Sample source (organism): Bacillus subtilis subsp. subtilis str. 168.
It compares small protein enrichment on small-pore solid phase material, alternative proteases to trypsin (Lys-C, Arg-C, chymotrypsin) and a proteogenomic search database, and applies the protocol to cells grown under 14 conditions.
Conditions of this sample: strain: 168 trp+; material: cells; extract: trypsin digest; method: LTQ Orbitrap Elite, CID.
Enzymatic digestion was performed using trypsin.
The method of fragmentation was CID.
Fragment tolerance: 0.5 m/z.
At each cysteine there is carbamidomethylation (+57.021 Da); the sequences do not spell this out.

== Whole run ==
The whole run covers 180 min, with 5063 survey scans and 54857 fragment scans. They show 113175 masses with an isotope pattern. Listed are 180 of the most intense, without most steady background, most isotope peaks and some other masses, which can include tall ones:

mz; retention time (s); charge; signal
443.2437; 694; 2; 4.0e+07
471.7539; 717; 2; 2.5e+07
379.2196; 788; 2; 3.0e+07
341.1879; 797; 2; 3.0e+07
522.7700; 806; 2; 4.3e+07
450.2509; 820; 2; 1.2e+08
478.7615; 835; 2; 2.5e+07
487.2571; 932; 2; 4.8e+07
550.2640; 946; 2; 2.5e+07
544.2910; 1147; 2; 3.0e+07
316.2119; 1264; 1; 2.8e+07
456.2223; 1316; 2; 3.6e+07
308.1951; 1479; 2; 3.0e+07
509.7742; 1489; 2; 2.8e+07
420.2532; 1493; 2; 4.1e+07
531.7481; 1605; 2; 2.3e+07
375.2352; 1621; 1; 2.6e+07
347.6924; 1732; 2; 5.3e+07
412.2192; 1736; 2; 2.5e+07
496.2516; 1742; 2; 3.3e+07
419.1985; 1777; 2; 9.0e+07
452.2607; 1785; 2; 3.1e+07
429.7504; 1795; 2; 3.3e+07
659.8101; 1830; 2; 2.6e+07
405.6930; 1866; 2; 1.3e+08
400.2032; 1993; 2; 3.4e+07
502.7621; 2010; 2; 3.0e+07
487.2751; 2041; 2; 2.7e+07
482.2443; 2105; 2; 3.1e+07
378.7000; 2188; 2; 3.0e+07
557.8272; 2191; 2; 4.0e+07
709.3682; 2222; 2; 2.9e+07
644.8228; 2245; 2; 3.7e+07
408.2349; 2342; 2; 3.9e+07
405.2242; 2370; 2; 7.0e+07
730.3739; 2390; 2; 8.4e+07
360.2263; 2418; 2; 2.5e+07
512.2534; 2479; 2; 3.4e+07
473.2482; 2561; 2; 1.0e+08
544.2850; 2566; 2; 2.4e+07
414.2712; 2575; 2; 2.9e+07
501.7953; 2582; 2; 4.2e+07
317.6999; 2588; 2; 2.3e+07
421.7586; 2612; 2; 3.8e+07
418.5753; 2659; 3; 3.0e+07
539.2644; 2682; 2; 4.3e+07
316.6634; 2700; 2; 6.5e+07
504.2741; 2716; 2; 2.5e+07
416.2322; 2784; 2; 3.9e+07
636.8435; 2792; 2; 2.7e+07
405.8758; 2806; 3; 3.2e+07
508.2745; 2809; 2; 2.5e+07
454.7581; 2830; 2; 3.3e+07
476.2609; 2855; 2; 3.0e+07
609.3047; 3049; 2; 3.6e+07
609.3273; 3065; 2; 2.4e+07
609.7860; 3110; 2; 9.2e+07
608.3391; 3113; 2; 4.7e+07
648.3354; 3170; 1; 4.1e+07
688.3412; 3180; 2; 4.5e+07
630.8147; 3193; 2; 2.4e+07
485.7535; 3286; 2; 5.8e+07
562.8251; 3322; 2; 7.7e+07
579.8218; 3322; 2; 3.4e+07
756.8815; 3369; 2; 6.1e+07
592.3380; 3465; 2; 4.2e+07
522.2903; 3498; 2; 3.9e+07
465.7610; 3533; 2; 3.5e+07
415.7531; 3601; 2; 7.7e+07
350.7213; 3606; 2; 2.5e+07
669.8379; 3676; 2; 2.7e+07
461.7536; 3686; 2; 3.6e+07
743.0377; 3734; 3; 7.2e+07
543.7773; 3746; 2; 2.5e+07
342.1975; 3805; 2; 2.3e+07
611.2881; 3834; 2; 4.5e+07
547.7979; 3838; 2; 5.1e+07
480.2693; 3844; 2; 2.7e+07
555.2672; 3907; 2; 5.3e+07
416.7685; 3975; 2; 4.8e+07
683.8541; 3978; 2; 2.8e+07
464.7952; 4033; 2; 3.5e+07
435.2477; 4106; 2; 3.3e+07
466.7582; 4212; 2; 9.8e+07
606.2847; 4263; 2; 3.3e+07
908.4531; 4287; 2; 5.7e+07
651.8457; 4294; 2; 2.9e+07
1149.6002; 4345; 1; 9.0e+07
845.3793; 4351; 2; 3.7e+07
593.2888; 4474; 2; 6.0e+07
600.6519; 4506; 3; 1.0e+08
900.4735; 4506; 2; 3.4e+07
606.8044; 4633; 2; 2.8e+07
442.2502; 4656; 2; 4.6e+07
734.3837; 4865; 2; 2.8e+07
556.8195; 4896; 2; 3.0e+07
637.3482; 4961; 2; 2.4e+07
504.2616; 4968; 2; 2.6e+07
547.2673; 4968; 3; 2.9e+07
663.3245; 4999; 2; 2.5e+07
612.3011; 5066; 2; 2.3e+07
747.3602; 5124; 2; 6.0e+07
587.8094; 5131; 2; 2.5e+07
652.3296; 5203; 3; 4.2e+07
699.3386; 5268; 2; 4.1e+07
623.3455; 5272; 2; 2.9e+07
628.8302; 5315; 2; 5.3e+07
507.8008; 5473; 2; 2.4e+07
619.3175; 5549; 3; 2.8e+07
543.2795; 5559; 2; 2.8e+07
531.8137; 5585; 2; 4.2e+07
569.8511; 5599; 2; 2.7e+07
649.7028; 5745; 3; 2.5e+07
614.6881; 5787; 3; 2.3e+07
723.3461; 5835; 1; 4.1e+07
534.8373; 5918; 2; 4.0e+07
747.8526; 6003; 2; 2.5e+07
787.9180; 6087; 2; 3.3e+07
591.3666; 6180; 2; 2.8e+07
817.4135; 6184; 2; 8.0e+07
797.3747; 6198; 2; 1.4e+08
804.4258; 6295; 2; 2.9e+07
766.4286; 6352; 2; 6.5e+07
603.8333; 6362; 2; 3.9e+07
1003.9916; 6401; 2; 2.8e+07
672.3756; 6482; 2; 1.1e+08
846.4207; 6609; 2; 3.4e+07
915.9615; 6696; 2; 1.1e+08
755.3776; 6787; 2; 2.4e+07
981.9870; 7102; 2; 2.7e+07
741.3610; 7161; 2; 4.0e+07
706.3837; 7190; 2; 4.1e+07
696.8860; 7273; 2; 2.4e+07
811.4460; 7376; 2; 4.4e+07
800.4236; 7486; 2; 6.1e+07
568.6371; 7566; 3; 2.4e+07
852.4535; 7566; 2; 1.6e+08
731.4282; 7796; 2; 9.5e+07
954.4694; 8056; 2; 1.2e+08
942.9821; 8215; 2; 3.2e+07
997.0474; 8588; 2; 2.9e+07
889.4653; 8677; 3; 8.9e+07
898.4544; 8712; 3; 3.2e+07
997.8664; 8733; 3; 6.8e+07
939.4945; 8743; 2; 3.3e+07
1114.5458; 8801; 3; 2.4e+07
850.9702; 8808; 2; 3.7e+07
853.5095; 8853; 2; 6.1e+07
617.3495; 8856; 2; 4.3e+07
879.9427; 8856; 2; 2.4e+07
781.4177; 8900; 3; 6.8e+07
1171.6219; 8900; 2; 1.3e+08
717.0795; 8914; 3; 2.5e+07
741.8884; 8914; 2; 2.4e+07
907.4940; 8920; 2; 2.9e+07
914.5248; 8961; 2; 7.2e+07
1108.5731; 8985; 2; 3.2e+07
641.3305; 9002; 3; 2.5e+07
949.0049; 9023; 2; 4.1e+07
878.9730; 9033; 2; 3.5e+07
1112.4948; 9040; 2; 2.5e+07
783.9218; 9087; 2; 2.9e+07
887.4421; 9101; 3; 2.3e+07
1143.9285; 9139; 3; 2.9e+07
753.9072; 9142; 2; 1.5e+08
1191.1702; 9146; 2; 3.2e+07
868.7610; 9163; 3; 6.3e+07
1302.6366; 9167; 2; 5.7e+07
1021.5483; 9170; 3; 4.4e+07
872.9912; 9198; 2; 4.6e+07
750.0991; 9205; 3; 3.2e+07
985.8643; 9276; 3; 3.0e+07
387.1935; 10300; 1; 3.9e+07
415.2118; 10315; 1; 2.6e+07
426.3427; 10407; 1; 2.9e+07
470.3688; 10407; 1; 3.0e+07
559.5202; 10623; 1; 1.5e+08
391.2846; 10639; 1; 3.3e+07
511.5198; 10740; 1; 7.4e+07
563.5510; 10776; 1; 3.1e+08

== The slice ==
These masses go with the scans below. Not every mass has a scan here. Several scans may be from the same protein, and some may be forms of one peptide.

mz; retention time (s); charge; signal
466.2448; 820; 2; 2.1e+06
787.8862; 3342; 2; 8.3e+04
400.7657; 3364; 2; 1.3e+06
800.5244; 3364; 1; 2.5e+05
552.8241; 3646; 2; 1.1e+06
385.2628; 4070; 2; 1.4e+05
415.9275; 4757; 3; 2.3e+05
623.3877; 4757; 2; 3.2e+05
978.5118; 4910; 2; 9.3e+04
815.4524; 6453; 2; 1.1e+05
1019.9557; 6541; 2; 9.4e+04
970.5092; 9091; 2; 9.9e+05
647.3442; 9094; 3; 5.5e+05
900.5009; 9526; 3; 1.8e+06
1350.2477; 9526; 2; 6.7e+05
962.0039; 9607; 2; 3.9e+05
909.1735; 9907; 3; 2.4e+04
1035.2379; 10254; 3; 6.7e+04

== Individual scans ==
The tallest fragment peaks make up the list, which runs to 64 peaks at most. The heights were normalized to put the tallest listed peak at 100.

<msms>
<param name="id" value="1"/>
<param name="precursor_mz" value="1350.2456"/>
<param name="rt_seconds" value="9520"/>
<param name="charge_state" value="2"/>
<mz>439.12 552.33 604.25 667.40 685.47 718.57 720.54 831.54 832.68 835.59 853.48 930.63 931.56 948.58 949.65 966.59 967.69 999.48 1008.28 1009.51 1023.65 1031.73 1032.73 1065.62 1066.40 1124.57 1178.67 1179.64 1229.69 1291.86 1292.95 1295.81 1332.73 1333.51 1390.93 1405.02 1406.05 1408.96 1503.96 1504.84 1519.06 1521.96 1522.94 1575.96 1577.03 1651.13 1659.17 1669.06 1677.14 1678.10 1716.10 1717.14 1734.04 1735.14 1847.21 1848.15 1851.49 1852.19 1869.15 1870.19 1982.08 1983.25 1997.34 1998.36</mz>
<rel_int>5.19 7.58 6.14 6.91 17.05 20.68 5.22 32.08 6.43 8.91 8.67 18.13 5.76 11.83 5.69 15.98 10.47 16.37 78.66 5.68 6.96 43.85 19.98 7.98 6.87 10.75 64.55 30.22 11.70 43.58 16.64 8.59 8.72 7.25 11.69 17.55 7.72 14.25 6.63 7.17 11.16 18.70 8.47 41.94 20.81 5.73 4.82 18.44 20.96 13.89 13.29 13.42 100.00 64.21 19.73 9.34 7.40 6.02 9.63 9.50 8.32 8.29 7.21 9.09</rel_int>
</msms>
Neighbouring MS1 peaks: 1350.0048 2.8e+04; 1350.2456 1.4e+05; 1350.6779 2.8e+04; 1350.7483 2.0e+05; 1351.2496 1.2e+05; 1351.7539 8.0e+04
Assignment: ELTILDPALGTGNLLFTVLNQLSEK - 99%
Fragment ions: 1734.04 -> y16; 1008.28 -> y19(2+); 1178.67 -> y10; 1735.14 -> y16 13C; 1031.73 -> y9; 1291.86 -> y11; 1575.96 -> y14; 831.54 -> y7; 1179.64 -> y10 13C; 1677.14 -> y15; 1577.03 -> y14 13C; 718.57 -> y6; 1032.73 -> y9 13C; 1847.21 -> y17; 1521.96 -> b15; 1669.06 -> b16; 930.63 -> y8; 1405.02 -> y12; 685.47 -> b6; 1292.95 -> y11 13C; 966.59 -> b9; 1408.96 -> b14; 1678.10 -> y15 13C; 1717.14 -> y16-H2O 13C; 1716.10 -> y16-H2O; 948.58 -> b9-H2O; 1390.93 -> b14-H2O; 1519.06 -> y13; 967.69 -> b9 13C; 1869.15 -> b18; 1870.19 -> b18 13C; 1848.15 -> y17 13C; 1998.36 -> y19-H2O 13C; 835.59 -> b8-H2O; 853.48 -> b8; 1295.81 -> b13; 1522.94 -> b15 13C; 1982.08 -> b19; 1983.25 -> b19 13C; 1065.62 -> y20(2+); 1406.05 -> y12 13C; 552.33 -> b5-H2O; 1997.34 -> y19-H2O; 1504.84 -> b15-NH3; 1023.65 -> b10; 667.40 -> b6-H2O; 1503.96 -> b15-H2O; 832.68 -> y7 13C; 1852.19 -> b18-NH3; 931.56 -> y8 13C; 1651.13 -> b16-H2O; 1659.17 -> y15-H2O

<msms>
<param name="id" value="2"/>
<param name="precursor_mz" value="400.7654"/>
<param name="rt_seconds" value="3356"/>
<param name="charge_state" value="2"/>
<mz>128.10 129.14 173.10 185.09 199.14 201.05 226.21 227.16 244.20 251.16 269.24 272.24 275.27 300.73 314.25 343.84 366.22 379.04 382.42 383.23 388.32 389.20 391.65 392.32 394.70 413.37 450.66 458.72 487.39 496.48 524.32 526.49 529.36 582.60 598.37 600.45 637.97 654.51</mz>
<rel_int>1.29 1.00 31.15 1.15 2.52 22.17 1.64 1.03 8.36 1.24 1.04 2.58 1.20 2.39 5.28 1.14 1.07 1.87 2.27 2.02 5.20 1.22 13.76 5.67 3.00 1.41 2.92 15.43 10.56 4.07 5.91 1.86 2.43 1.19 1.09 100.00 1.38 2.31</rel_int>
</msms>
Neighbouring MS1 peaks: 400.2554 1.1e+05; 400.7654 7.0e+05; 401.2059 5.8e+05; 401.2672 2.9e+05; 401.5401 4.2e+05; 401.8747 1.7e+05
Assignment: SILVLQK - 99%
Fragment ions: 600.45 -> y5; 173.10 -> a2; 201.05 -> b2; 391.65 -> prec-H2O(2+); 487.39 -> y4; 244.20 -> y4(2+); 314.25 -> b3; 388.32 -> y3; 300.73 -> y5(2+); 654.51 -> b6; 413.37 -> b4; 389.20 -> y3 13C; 275.27 -> y2

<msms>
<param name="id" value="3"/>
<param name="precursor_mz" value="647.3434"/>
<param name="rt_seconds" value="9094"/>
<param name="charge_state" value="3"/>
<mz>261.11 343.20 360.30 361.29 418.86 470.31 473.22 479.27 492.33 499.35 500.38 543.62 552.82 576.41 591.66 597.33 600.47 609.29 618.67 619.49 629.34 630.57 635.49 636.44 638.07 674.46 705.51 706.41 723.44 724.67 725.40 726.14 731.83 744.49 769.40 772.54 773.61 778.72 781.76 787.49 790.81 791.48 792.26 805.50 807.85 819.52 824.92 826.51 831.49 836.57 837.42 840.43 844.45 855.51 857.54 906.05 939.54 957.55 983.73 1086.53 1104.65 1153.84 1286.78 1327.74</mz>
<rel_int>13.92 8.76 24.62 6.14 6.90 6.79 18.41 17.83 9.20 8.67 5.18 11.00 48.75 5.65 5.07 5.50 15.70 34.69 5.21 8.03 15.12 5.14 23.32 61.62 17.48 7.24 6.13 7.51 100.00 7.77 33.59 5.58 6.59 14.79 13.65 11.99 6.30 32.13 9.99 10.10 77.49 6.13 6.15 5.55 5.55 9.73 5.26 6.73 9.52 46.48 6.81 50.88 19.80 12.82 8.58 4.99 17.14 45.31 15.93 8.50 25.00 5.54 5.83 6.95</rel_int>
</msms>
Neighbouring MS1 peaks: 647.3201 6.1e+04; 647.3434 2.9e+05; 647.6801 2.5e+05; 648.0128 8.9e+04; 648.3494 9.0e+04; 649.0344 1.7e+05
Assignment: QMTPDTIGLFISYLVNK - 99%
Fragment ions: 723.44 -> y6; 790.81 -> y14(2+) or b14(2+); 636.44 -> y5; 840.43 -> b15(2+); 552.82 -> b10(2+); 836.57 -> y7; 957.55 -> b9; 609.29 -> b11(2+); 725.40 -> b13-H2O(2+); 1104.65 -> b10; 360.30 -> y3; 844.45 -> b8; 479.27 -> b9(2+); 939.54 -> b9-H2O; 983.73 -> y8; 600.47 -> b11-H2O(2+); 261.11 -> y2; 769.40 -> b7-H2O; 787.49 -> b7; 819.52 -> y7-NH3; 831.49 -> b15-H2O(2+); 492.33 -> y8(2+); 343.20 -> b3-H2O; 1086.53 -> b10-H2O; 619.49 -> y5-NH3; 706.41 -> y6-NH3; 674.46 -> b6; 418.86 -> y7(2+); 837.42 -> y7 13C; 470.31 -> b9-H2O(2+); 826.51 -> b8-H2O; 705.51 -> y6-H2O; 1286.78 -> b12-H2O; 1153.84 -> y10

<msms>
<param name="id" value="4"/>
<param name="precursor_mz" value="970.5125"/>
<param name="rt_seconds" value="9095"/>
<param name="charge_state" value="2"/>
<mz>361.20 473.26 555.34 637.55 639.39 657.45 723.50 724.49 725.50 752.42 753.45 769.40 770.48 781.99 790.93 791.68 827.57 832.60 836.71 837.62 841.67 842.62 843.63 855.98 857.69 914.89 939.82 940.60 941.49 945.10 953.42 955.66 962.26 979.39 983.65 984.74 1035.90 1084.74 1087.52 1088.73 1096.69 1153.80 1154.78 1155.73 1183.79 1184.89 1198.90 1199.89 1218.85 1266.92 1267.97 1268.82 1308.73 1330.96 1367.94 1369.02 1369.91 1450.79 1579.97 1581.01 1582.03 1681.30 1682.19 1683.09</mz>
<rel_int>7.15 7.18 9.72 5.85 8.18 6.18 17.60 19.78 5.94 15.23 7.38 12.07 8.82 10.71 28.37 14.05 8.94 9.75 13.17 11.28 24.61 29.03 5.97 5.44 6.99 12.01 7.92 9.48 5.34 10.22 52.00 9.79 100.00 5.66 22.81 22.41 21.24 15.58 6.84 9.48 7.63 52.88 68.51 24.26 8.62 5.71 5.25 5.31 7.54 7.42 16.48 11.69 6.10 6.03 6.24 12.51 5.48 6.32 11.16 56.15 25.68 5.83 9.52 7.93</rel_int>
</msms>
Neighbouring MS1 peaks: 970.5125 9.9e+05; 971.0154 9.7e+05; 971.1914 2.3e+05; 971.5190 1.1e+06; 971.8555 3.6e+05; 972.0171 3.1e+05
The same neutral mass as scan 3, in a different charge state and at about the same time. The peaks in common include that scan's y6, y7, y8 and y10.
Assignment: QMTPDTIGLFISYLVNK - 99%
Fragment ions: 1581.01 -> b14; 1153.80 -> y10; 1582.03 -> b14 13C; 983.65 -> y8; 723.50 -> y6; 836.71 -> y7; 769.40 -> b7-H2O; 1579.97 -> y14; 555.34 -> b5-H2O; 940.60 -> b9-NH3; 827.57 -> b8-NH3; 1096.69 -> y9; 1266.92 -> y11; 361.20 -> b3; 1087.52 -> b10-NH3; 1450.79 -> b13-NH3; 1367.94 -> y12; 657.45 -> b6-NH3; 941.49 -> b9-NH3 13C

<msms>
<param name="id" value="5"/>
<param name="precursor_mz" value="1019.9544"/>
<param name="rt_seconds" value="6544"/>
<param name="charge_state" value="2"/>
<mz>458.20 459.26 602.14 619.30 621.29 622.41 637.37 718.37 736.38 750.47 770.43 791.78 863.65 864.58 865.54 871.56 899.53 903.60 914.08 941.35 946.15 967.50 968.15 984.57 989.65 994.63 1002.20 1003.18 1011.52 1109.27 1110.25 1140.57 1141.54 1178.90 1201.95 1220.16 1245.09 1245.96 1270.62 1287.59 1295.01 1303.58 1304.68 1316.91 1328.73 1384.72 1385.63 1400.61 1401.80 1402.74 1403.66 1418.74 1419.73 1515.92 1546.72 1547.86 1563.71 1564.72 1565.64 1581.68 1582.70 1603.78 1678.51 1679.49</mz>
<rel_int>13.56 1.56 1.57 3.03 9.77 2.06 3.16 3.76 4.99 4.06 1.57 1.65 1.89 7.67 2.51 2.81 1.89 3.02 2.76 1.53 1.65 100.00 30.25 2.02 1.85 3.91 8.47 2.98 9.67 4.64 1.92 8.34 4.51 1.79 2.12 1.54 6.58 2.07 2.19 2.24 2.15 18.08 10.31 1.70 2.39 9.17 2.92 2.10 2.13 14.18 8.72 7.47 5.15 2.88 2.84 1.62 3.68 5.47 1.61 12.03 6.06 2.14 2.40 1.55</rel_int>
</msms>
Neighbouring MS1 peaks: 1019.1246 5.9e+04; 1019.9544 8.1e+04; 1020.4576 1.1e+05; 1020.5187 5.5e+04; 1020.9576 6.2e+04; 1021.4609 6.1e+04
Assignment: GYDTSIVYEFNEYPDAR - 99%
Fragment ions: 1303.58 -> y10; 1402.74 -> y11; 458.20 -> y4; 1581.68 -> b13; 1304.68 -> y10 13C; 621.29 -> y5; 1011.52 -> y8; 1384.72 -> y11-H2O; 1403.66 -> y11 13C; 1140.57 -> y9; 864.58 -> y7; 1418.74 -> b12; 1582.70 -> b13 13C; 1564.72 -> b13-NH3; 1419.73 -> b12 13C; 736.38 -> b7; 1141.54 -> y9 13C; 750.47 -> y6; 994.63 -> y8-NH3; 718.37 -> b7-H2O; 1563.71 -> b13-H2O; 637.37 -> b6; 619.30 -> b6-H2O; 1515.92 -> y12; 871.56 -> a8; 865.54 -> y7 13C; 1401.80 -> b12-NH3; 1400.61 -> b12-H2O; 622.41 -> y5 13C; 899.53 -> b8; 1565.64 -> b13-NH3 13C; 459.26 -> y4 13C

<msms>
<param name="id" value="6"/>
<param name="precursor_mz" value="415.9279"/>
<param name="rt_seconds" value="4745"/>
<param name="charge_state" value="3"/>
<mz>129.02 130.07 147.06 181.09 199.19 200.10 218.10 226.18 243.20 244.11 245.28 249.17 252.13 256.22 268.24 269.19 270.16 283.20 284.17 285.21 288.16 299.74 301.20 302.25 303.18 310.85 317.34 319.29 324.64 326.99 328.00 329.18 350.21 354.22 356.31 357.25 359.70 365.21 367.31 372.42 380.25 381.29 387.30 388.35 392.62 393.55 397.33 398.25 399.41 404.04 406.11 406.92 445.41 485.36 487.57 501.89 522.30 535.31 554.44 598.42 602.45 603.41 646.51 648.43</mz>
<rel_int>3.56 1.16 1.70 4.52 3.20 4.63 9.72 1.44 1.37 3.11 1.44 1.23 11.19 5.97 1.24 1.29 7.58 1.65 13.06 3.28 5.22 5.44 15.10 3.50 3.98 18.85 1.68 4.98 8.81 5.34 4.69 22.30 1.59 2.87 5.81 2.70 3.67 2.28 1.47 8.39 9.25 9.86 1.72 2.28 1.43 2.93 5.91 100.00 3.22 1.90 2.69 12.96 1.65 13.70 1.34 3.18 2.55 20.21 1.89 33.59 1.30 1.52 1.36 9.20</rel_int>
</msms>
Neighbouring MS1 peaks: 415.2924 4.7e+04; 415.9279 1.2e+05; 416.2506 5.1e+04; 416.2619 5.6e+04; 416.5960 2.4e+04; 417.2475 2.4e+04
Assignment: VHINALLQLPK - 99%
Fragment ions: 598.42 -> y5; 535.31 -> b5; 485.36 -> y4; 381.29 -> b7(2+); 648.43 -> b6; 324.64 -> b6(2+); 372.42 -> b7-H2O(2+); 356.31 -> y6(2+); 299.74 -> y5(2+); 501.89 -> b9(2+); 244.11 -> y2

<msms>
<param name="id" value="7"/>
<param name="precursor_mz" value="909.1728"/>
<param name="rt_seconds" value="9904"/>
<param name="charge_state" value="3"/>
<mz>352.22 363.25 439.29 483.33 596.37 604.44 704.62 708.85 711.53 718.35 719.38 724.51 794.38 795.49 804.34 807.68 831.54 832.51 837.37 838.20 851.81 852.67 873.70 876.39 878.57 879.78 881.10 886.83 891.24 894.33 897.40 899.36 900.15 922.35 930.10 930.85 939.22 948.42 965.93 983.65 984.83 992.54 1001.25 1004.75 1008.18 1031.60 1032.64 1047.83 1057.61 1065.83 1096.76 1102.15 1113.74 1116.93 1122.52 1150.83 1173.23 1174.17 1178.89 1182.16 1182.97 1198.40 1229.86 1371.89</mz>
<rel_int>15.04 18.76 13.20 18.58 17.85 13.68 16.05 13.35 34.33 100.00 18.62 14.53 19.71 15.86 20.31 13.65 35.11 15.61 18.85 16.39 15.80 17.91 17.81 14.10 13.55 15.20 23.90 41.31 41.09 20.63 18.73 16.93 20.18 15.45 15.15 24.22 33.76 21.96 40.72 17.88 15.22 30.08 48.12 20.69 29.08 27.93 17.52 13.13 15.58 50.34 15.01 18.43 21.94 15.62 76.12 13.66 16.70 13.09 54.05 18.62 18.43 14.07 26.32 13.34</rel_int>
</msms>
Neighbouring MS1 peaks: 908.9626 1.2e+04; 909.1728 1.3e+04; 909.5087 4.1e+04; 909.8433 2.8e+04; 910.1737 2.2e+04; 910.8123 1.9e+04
Compared with scan 1, the neutral mass is about 26.02 Da heavier. The peaks in common include scan 1's y6, y7, y9, y19(2+) and y20(2+). Shifted by that mass: scan 1's b6 to 711.53, b9 to 992.54.
Assignment: [+26.0157]-ELTILDPALGTGNLLFTVLNQLSEK - 85%
Fragment ions: 718.35 -> y6; 1122.52 -> y21(2+); 1178.89 -> y22(2+) or y10; 1065.83 -> y20(2+); 831.54 -> y7; 711.53 -> b6; 939.22 -> b18-H2O(2+); 992.54 -> b9; 1008.18 -> y19(2+); 1031.60 -> y9; 948.42 -> b18(2+); 1004.75 -> b19(2+); 363.25 -> y3; 719.38 -> y6 13C; 1182.16 -> b22(2+); 483.33 -> b4; 596.37 -> b5; 1032.64 -> y9 13C; 1116.93 -> b21-H2O(2+); 832.51 -> y7 13C; 352.22 -> b3-H2O; 604.44 -> y5; 1150.83 -> b11

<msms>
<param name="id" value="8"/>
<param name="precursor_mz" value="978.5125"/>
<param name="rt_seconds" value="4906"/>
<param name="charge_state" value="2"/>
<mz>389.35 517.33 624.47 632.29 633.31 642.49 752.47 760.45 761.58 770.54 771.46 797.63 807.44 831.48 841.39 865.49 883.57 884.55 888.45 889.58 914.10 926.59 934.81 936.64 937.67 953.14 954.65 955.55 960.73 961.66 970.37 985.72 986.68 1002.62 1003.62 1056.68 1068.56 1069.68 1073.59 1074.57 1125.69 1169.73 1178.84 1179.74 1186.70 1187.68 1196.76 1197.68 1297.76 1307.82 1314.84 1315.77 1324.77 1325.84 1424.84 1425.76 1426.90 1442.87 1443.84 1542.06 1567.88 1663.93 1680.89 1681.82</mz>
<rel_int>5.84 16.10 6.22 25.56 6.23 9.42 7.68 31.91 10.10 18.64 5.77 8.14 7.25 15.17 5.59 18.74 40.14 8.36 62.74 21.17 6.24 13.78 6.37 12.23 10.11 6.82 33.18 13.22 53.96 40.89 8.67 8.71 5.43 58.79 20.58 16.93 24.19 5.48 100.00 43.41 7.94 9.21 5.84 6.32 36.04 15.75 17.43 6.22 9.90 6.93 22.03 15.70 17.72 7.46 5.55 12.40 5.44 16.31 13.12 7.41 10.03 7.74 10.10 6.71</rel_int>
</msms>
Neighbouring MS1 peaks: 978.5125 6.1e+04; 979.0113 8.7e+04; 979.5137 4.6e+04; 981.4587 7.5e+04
Assignment: ITEAVQQIANGAQDQITR - 99%
Fragment ions: 1073.59 -> y10; 888.45 -> y8; 1002.62 -> y9; 1074.57 -> y10 13C; 883.57 -> b8; 1186.70 -> y11; 954.65 -> b9; 760.45 -> y6; 632.29 -> y5; 1068.56 -> b10; 1314.84 -> y12; 889.58 -> y8 13C; 1003.62 -> y9 13C; 865.49 -> b8-H2O; 770.54 -> b7; 1324.77 -> b13; 1196.76 -> b12; 1056.68 -> y10-NH3; 1442.87 -> y13; 517.33 -> y4; 1187.68 -> y11 13C; 1315.77 -> y12 13C; 831.48 -> y7; 926.59 -> a9; 955.55 -> b9 13C; 1443.84 -> y13 13C; 1425.76 -> y13-NH3; 936.64 -> b9-H2O; 761.58 -> y6 13C; 1680.89 -> b16; 1567.88 -> b15; 1297.76 -> y12-NH3; 642.49 -> b6; 1169.73 -> y11-NH3; 884.55 -> b8 13C; 1125.69 -> b11; 1663.93 -> b16-NH3; 752.47 -> b7-H2O; 1325.84 -> b13 13C; 1542.06 -> y14; 1307.82 -> b13-NH3; 1681.82 -> b16 13C; 1179.74 -> b12-NH3; 633.31 -> y5 13C; 624.47 -> b6-H2O; 1197.68 -> b12 13C; 389.35 -> y3; 1178.84 -> b12-H2O; 1424.84 -> y13-H2O; 1069.68 -> b10 13C; 1426.90 -> y13-NH3 13C

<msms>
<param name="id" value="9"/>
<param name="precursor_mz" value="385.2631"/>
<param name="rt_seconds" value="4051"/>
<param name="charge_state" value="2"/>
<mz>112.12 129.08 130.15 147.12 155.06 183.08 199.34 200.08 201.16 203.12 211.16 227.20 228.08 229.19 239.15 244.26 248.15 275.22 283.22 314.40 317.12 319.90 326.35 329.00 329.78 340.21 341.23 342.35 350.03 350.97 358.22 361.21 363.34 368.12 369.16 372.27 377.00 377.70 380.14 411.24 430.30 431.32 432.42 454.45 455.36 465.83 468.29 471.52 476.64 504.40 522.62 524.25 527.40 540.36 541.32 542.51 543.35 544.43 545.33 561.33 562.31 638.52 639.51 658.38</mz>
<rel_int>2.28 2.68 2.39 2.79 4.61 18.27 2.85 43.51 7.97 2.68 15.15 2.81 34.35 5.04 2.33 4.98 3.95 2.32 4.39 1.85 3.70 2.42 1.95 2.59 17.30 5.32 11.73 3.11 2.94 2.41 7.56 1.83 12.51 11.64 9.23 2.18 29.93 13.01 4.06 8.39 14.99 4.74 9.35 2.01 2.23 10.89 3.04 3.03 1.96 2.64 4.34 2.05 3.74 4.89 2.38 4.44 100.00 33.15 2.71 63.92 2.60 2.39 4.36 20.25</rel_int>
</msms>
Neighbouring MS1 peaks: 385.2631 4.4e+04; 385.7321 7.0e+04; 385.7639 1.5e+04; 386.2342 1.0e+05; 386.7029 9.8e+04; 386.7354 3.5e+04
Assignment: ILIVSPK - 55%
Fragment ions: 543.35 -> y5; 544.43 -> y5 13C; 430.30 -> y4; 340.21 -> b3; 244.26 -> y2; 431.32 -> y4 13C; 199.34 -> a2; 147.12 -> y1; 129.08 -> y1-H2O; 638.52 -> y6-H2O

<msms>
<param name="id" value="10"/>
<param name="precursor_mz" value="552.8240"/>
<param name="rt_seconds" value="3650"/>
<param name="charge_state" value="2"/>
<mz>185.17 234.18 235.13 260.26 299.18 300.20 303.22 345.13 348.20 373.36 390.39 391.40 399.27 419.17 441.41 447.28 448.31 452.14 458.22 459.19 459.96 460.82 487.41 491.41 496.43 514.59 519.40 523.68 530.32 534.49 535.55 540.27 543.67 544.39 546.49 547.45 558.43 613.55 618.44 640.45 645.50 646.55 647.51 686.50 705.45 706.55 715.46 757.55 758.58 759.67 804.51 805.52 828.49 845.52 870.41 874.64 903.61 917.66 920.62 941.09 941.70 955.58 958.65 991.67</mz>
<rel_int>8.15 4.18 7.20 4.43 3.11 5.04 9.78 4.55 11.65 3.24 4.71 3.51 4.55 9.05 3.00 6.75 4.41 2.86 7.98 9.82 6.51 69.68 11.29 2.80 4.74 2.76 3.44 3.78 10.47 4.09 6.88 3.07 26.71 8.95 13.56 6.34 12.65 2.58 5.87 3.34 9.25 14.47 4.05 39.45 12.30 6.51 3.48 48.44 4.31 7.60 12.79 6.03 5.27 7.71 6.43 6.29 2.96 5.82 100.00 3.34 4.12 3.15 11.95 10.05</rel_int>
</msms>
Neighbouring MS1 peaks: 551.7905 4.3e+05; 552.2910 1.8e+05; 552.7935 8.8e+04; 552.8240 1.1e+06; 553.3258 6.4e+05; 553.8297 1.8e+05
Assignment: IAYAQANLLK - 99%
Fragment ions: 920.62 -> y8; 460.82 -> y8(2+); 757.55 -> y7; 686.50 -> y6; 543.67 -> prec-H2O(2+); 558.43 -> y5; 958.65 -> b9; 348.20 -> b3; 487.41 -> y4; 530.32 -> b5-NH3; 991.67 -> y9; 419.17 -> b4; 185.17 -> b2; 845.52 -> b8; 618.44 -> b6; 828.49 -> b8-NH3; 496.43 -> y9(2+); 260.26 -> y2; 758.58 -> y7 13C; 715.46 -> b7-NH3; 519.40 -> a5; 373.36 -> y3; 903.61 -> y8-NH3

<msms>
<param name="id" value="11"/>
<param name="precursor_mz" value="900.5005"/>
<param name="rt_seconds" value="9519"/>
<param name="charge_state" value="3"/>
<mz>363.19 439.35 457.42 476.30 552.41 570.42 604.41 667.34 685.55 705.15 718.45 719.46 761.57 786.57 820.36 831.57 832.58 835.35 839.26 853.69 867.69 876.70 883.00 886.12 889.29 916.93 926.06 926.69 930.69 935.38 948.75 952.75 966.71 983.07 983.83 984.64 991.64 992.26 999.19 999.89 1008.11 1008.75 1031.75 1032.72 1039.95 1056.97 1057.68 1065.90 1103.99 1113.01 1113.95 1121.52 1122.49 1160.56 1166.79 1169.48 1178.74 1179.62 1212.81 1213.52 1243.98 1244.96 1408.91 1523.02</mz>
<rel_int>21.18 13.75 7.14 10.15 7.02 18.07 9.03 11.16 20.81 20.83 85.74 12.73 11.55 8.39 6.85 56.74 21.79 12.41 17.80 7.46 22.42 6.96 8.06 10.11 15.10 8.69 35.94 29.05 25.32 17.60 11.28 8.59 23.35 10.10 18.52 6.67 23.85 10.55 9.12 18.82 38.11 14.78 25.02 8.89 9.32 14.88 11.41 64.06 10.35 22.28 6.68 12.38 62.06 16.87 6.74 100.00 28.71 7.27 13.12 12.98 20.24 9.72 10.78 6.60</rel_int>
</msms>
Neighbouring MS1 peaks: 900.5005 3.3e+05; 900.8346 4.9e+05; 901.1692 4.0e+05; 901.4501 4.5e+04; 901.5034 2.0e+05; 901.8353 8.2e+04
Same neutral mass as scan 1, in a different charge state and at about the same time. Recurring here: that scan's b14, y6, y7, y8, y9, y10, y19(2+) and y20(2+).
Assignment: ELTILDPALGTGNLLFTVLNQLSEK - 99%
Fragment ions: 1169.48 -> b22(2+); 718.45 -> y6; 1065.90 -> y20(2+); 1122.49 -> y21(2+); 831.57 -> y7; 1008.11 -> y19(2+); 926.06 -> b18-H2O(2+); 1178.74 -> y10; 930.69 -> y8; 1031.75 -> y9; 991.64 -> b19(2+); 966.71 -> b9; 867.69 -> y16(2+); 1113.01 -> b21(2+); 832.58 -> y7 13C; 363.19 -> y3; 705.15 -> b14(2+); 685.55 -> b6; 570.42 -> b5; 839.26 -> y15(2+); 935.38 -> b18(2+); 439.35 -> b4-H2O; 1212.81 -> b23(2+); 719.46 -> y6 13C; 835.35 -> b16(2+); 761.57 -> b15(2+); 1408.91 -> b14; 1103.99 -> b21-H2O(2+); 476.30 -> y4; 1039.95 -> b20-H2O(2+); 604.41 -> y5; 1032.72 -> y9 13C; 853.69 -> b8; 1179.62 -> y10 13C; 457.42 -> b4; 552.41 -> b5-H2O; 876.70 -> b17-H2O(2+)

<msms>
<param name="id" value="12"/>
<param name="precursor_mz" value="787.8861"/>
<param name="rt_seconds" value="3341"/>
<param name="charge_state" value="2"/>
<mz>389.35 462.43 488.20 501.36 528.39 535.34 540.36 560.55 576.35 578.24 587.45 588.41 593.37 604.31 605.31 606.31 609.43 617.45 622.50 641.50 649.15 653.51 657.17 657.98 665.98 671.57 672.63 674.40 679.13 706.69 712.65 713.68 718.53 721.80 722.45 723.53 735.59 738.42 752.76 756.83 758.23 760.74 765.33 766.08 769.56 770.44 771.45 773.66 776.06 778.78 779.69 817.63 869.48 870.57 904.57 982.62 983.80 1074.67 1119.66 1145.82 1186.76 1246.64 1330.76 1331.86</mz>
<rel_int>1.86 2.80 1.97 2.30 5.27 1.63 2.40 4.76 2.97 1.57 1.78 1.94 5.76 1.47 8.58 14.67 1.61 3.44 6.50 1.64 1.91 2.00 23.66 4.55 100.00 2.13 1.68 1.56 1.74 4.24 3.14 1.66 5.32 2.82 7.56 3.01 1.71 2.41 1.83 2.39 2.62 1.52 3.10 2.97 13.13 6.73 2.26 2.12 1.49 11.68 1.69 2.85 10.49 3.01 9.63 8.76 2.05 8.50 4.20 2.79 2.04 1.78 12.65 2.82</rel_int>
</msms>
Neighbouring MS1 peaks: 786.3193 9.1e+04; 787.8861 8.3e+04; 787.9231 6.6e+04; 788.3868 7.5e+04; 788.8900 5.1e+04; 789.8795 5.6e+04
Assignment: MIPNHLFESSQSGK - 99%
Fragment ions: 665.98 -> y12(2+); 657.17 -> y12-H2O(2+); 1330.76 -> y12; 778.78 -> prec-H2O(2+); 869.48 -> y8; 982.62 -> y9 or b8; 560.55 -> y10(2+); 1119.66 -> y10; 617.45 -> y11(2+); 870.57 -> y8 13C; 1331.86 -> y12 13C

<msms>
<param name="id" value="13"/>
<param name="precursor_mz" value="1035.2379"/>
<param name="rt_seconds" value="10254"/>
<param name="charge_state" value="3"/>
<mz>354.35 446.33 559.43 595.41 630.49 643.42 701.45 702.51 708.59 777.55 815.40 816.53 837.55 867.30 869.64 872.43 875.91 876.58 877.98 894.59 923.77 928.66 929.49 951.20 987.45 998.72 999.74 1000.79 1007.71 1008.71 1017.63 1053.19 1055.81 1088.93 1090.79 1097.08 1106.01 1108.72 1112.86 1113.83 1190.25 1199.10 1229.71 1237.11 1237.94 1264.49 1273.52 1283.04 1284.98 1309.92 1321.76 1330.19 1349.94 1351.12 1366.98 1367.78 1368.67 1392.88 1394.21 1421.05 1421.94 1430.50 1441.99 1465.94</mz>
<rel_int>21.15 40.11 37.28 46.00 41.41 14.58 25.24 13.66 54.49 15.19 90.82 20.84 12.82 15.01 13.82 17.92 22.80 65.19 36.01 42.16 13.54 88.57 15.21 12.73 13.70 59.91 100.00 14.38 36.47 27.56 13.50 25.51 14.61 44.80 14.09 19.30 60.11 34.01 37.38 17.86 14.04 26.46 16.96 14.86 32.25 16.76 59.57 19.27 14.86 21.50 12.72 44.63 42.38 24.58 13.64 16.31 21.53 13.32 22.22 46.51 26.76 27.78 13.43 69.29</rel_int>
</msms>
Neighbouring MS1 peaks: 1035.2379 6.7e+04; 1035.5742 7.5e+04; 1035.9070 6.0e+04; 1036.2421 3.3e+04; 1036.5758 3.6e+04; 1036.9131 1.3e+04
Assignment: [-17.0265]-QIEQILSVITQIADQTNLLALNAAIEAAR - 99%
Fragment ions: 999.74 -> y10; 815.40 -> y8; 928.66 -> y9; 876.58 -> b8-H2O; 1106.01 -> y21(2+); 998.72 -> y19(2+); 1273.52 -> b24(2+); 708.59 -> b6; 1421.05 -> b27-H2O(2+) or b13; 595.41 -> b5; 1088.93 -> b20(2+); 1330.19 -> b25(2+); 1349.94 -> b12; 894.59 -> b8; 630.49 -> y6; 446.33 -> y4; 1112.86 -> y11; 559.43 -> y5; 1007.71 -> b9; 877.98 -> y17(2+); 1108.72 -> b10; 1237.94 -> b23(2+); 1008.71 -> b9 13C; 1199.10 -> y23(2+); 1053.19 -> b19(2+); 701.45 -> y7; 1351.12 -> b12 13C; 354.35 -> b3; 816.53 -> y8 13C; 1113.83 -> y11 13C; 1264.49 -> b24-H2O(2+); 929.49 -> y9 13C; 777.55 -> b7-H2O; 1000.79 -> y10 13C; 1090.79 -> b10-H2O; 702.51 -> y7 13C; 1366.98 -> y26-H2O(2+)

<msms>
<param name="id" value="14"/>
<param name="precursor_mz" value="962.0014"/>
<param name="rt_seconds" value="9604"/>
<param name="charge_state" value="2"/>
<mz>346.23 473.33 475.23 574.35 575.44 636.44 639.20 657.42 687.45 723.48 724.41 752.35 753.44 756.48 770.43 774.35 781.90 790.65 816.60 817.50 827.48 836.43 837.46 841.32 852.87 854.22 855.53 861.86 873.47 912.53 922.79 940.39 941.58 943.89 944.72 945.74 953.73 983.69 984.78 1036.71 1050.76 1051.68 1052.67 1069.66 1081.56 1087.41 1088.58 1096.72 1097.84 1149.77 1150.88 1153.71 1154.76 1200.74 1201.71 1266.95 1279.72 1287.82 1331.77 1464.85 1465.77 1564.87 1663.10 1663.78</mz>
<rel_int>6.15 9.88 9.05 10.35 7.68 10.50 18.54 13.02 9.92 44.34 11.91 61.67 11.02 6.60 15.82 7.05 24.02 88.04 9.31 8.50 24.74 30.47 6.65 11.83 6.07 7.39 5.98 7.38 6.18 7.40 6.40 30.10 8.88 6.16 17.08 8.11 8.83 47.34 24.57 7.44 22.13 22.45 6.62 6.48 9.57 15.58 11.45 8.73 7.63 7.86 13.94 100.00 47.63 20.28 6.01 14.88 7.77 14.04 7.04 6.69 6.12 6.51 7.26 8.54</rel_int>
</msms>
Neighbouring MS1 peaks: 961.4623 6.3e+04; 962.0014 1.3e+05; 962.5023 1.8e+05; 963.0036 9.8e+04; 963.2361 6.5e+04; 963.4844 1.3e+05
Compared with scan 3, the neutral mass is about 17.02 Da lighter. Shared peaks include scan 3's y5, y6, y7, y8 and y10. Shifted by that mass: scan 3's b6 to 657.42, b7 to 770.43, b8 to 827.48, b9 to 940.39, b10 to 1087.41.
Assignment: [-17.0265]-QMTPDTIGLFISYLVNK - 99%
Fragment ions: 1153.71 -> y10; 790.65 -> y14(2+); 752.35 -> b7-H2O; 1154.76 -> y10 13C; 983.69 -> y8; 723.48 -> y6; 836.43 -> y7; 940.39 -> b9; 827.48 -> b8; 984.78 -> y8 13C; 1200.74 -> b11; 639.20 -> b6-H2O; 770.43 -> b7; 1087.41 -> b10; 1266.95 -> y11; 1287.82 -> b12; 657.42 -> b6; 724.41 -> y6 13C; 841.32 -> y15(2+); 1088.58 -> b10 13C; 636.44 -> y5; 473.33 -> y4; 941.58 -> b9 13C; 1096.72 -> y9; 1097.84 -> y9 13C; 912.53 -> a9; 1464.85 -> y13-H2O; 837.46 -> y7 13C; 1069.66 -> b10-H2O; 1465.77 -> y13-H2O 13C; 1201.71 -> b11 13C

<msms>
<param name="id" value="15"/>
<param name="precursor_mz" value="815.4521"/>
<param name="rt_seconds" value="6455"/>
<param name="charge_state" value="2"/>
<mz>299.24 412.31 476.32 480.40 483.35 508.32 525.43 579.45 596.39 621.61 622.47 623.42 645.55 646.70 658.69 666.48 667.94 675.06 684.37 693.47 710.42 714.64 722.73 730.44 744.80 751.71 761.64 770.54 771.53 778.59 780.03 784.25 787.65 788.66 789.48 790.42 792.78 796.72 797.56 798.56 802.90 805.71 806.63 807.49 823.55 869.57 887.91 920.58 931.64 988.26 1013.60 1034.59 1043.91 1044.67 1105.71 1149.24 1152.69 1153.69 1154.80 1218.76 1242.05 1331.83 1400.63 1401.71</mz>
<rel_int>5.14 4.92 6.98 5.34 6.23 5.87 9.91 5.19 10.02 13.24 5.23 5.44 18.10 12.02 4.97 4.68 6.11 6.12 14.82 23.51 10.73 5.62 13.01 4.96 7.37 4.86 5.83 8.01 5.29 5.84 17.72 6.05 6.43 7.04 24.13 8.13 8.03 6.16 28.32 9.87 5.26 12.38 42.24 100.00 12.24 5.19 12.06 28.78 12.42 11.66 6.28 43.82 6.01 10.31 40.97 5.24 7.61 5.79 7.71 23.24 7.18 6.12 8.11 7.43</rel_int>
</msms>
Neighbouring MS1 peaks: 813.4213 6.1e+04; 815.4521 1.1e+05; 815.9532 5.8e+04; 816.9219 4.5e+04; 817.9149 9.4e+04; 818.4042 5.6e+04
Assignment: GQILLANLPSFSNQK - 99%
Fragment ions: 807.49 -> y7; 1034.59 -> y9; 806.63 -> prec-H2O(2+); 1105.71 -> y10; 920.58 -> y8 or b9; 789.48 -> y7-H2O; 693.47 -> b7-NH3; 1218.76 -> y11; 805.71 -> b8-H2O; 823.55 -> b8; 710.42 -> y6; 596.39 -> b6; 525.43 -> b5; 1154.80 -> b11; 476.32 -> y4; 1331.83 -> y12; 508.32 -> b5-NH3; 623.42 -> y5; 579.45 -> b6-NH3; 299.24 -> b3; 412.31 -> b4; 666.48 -> y12(2+)

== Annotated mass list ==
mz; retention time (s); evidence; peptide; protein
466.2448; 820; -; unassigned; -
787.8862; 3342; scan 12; MIPNHLFESSQSGK; ytxK
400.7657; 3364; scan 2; SILVLQK; ytxK
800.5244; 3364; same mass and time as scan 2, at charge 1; SILVLQK; ytxK
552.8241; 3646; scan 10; IAYAQANLLK; ytxK
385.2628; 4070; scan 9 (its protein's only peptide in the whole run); ILIVSPK (uncertain); tarI, if the peptide is right (rests on one peptide)
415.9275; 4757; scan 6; VHINALLQLPK; ytxK
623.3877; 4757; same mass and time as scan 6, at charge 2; VHINALLQLPK; ytxK
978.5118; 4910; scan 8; ITEAVQQIANGAQDQITR; tlpC
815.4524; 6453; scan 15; GQILLANLPSFSNQK; ytxK
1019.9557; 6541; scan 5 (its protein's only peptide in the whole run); GYDTSIVYEFNEYPDAR; yjzI (rests on one peptide)
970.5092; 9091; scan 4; QMTPDTIGLFISYLVNK; ytxK
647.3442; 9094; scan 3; QMTPDTIGLFISYLVNK; ytxK
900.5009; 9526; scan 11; ELTILDPALGTGNLLFTVLNQLSEK; ytxK
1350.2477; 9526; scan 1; ELTILDPALGTGNLLFTVLNQLSEK; ytxK
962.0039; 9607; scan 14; [-17.0265]-QMTPDTIGLFISYLVNK; ytxK
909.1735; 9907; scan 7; [+26.0157]-ELTILDPALGTGNLLFTVLNQLSEK; ytxK
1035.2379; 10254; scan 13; [-17.0265]-QIEQILSVITQIADQTNLLALNAAIEAAR; tlpC

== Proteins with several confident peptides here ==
- Scans 1, 2, 3, 4, 6, 7, 10, 11, 12, 14 and 15: 7 peptides of Uncharacterized protein YtxK (ytxK, P37876). These scans cover residues 96-112, 119-143, 159-168, 240-253, 262-272, 283-289 and 298-312 of its 329 residues.
- Scans 8 and 13: 2 peptides of Methyl-accepting chemotaxis protein TlpC (tlpC, P39209). These scans cover residues 291-308 and 381-409 of its 573 residues.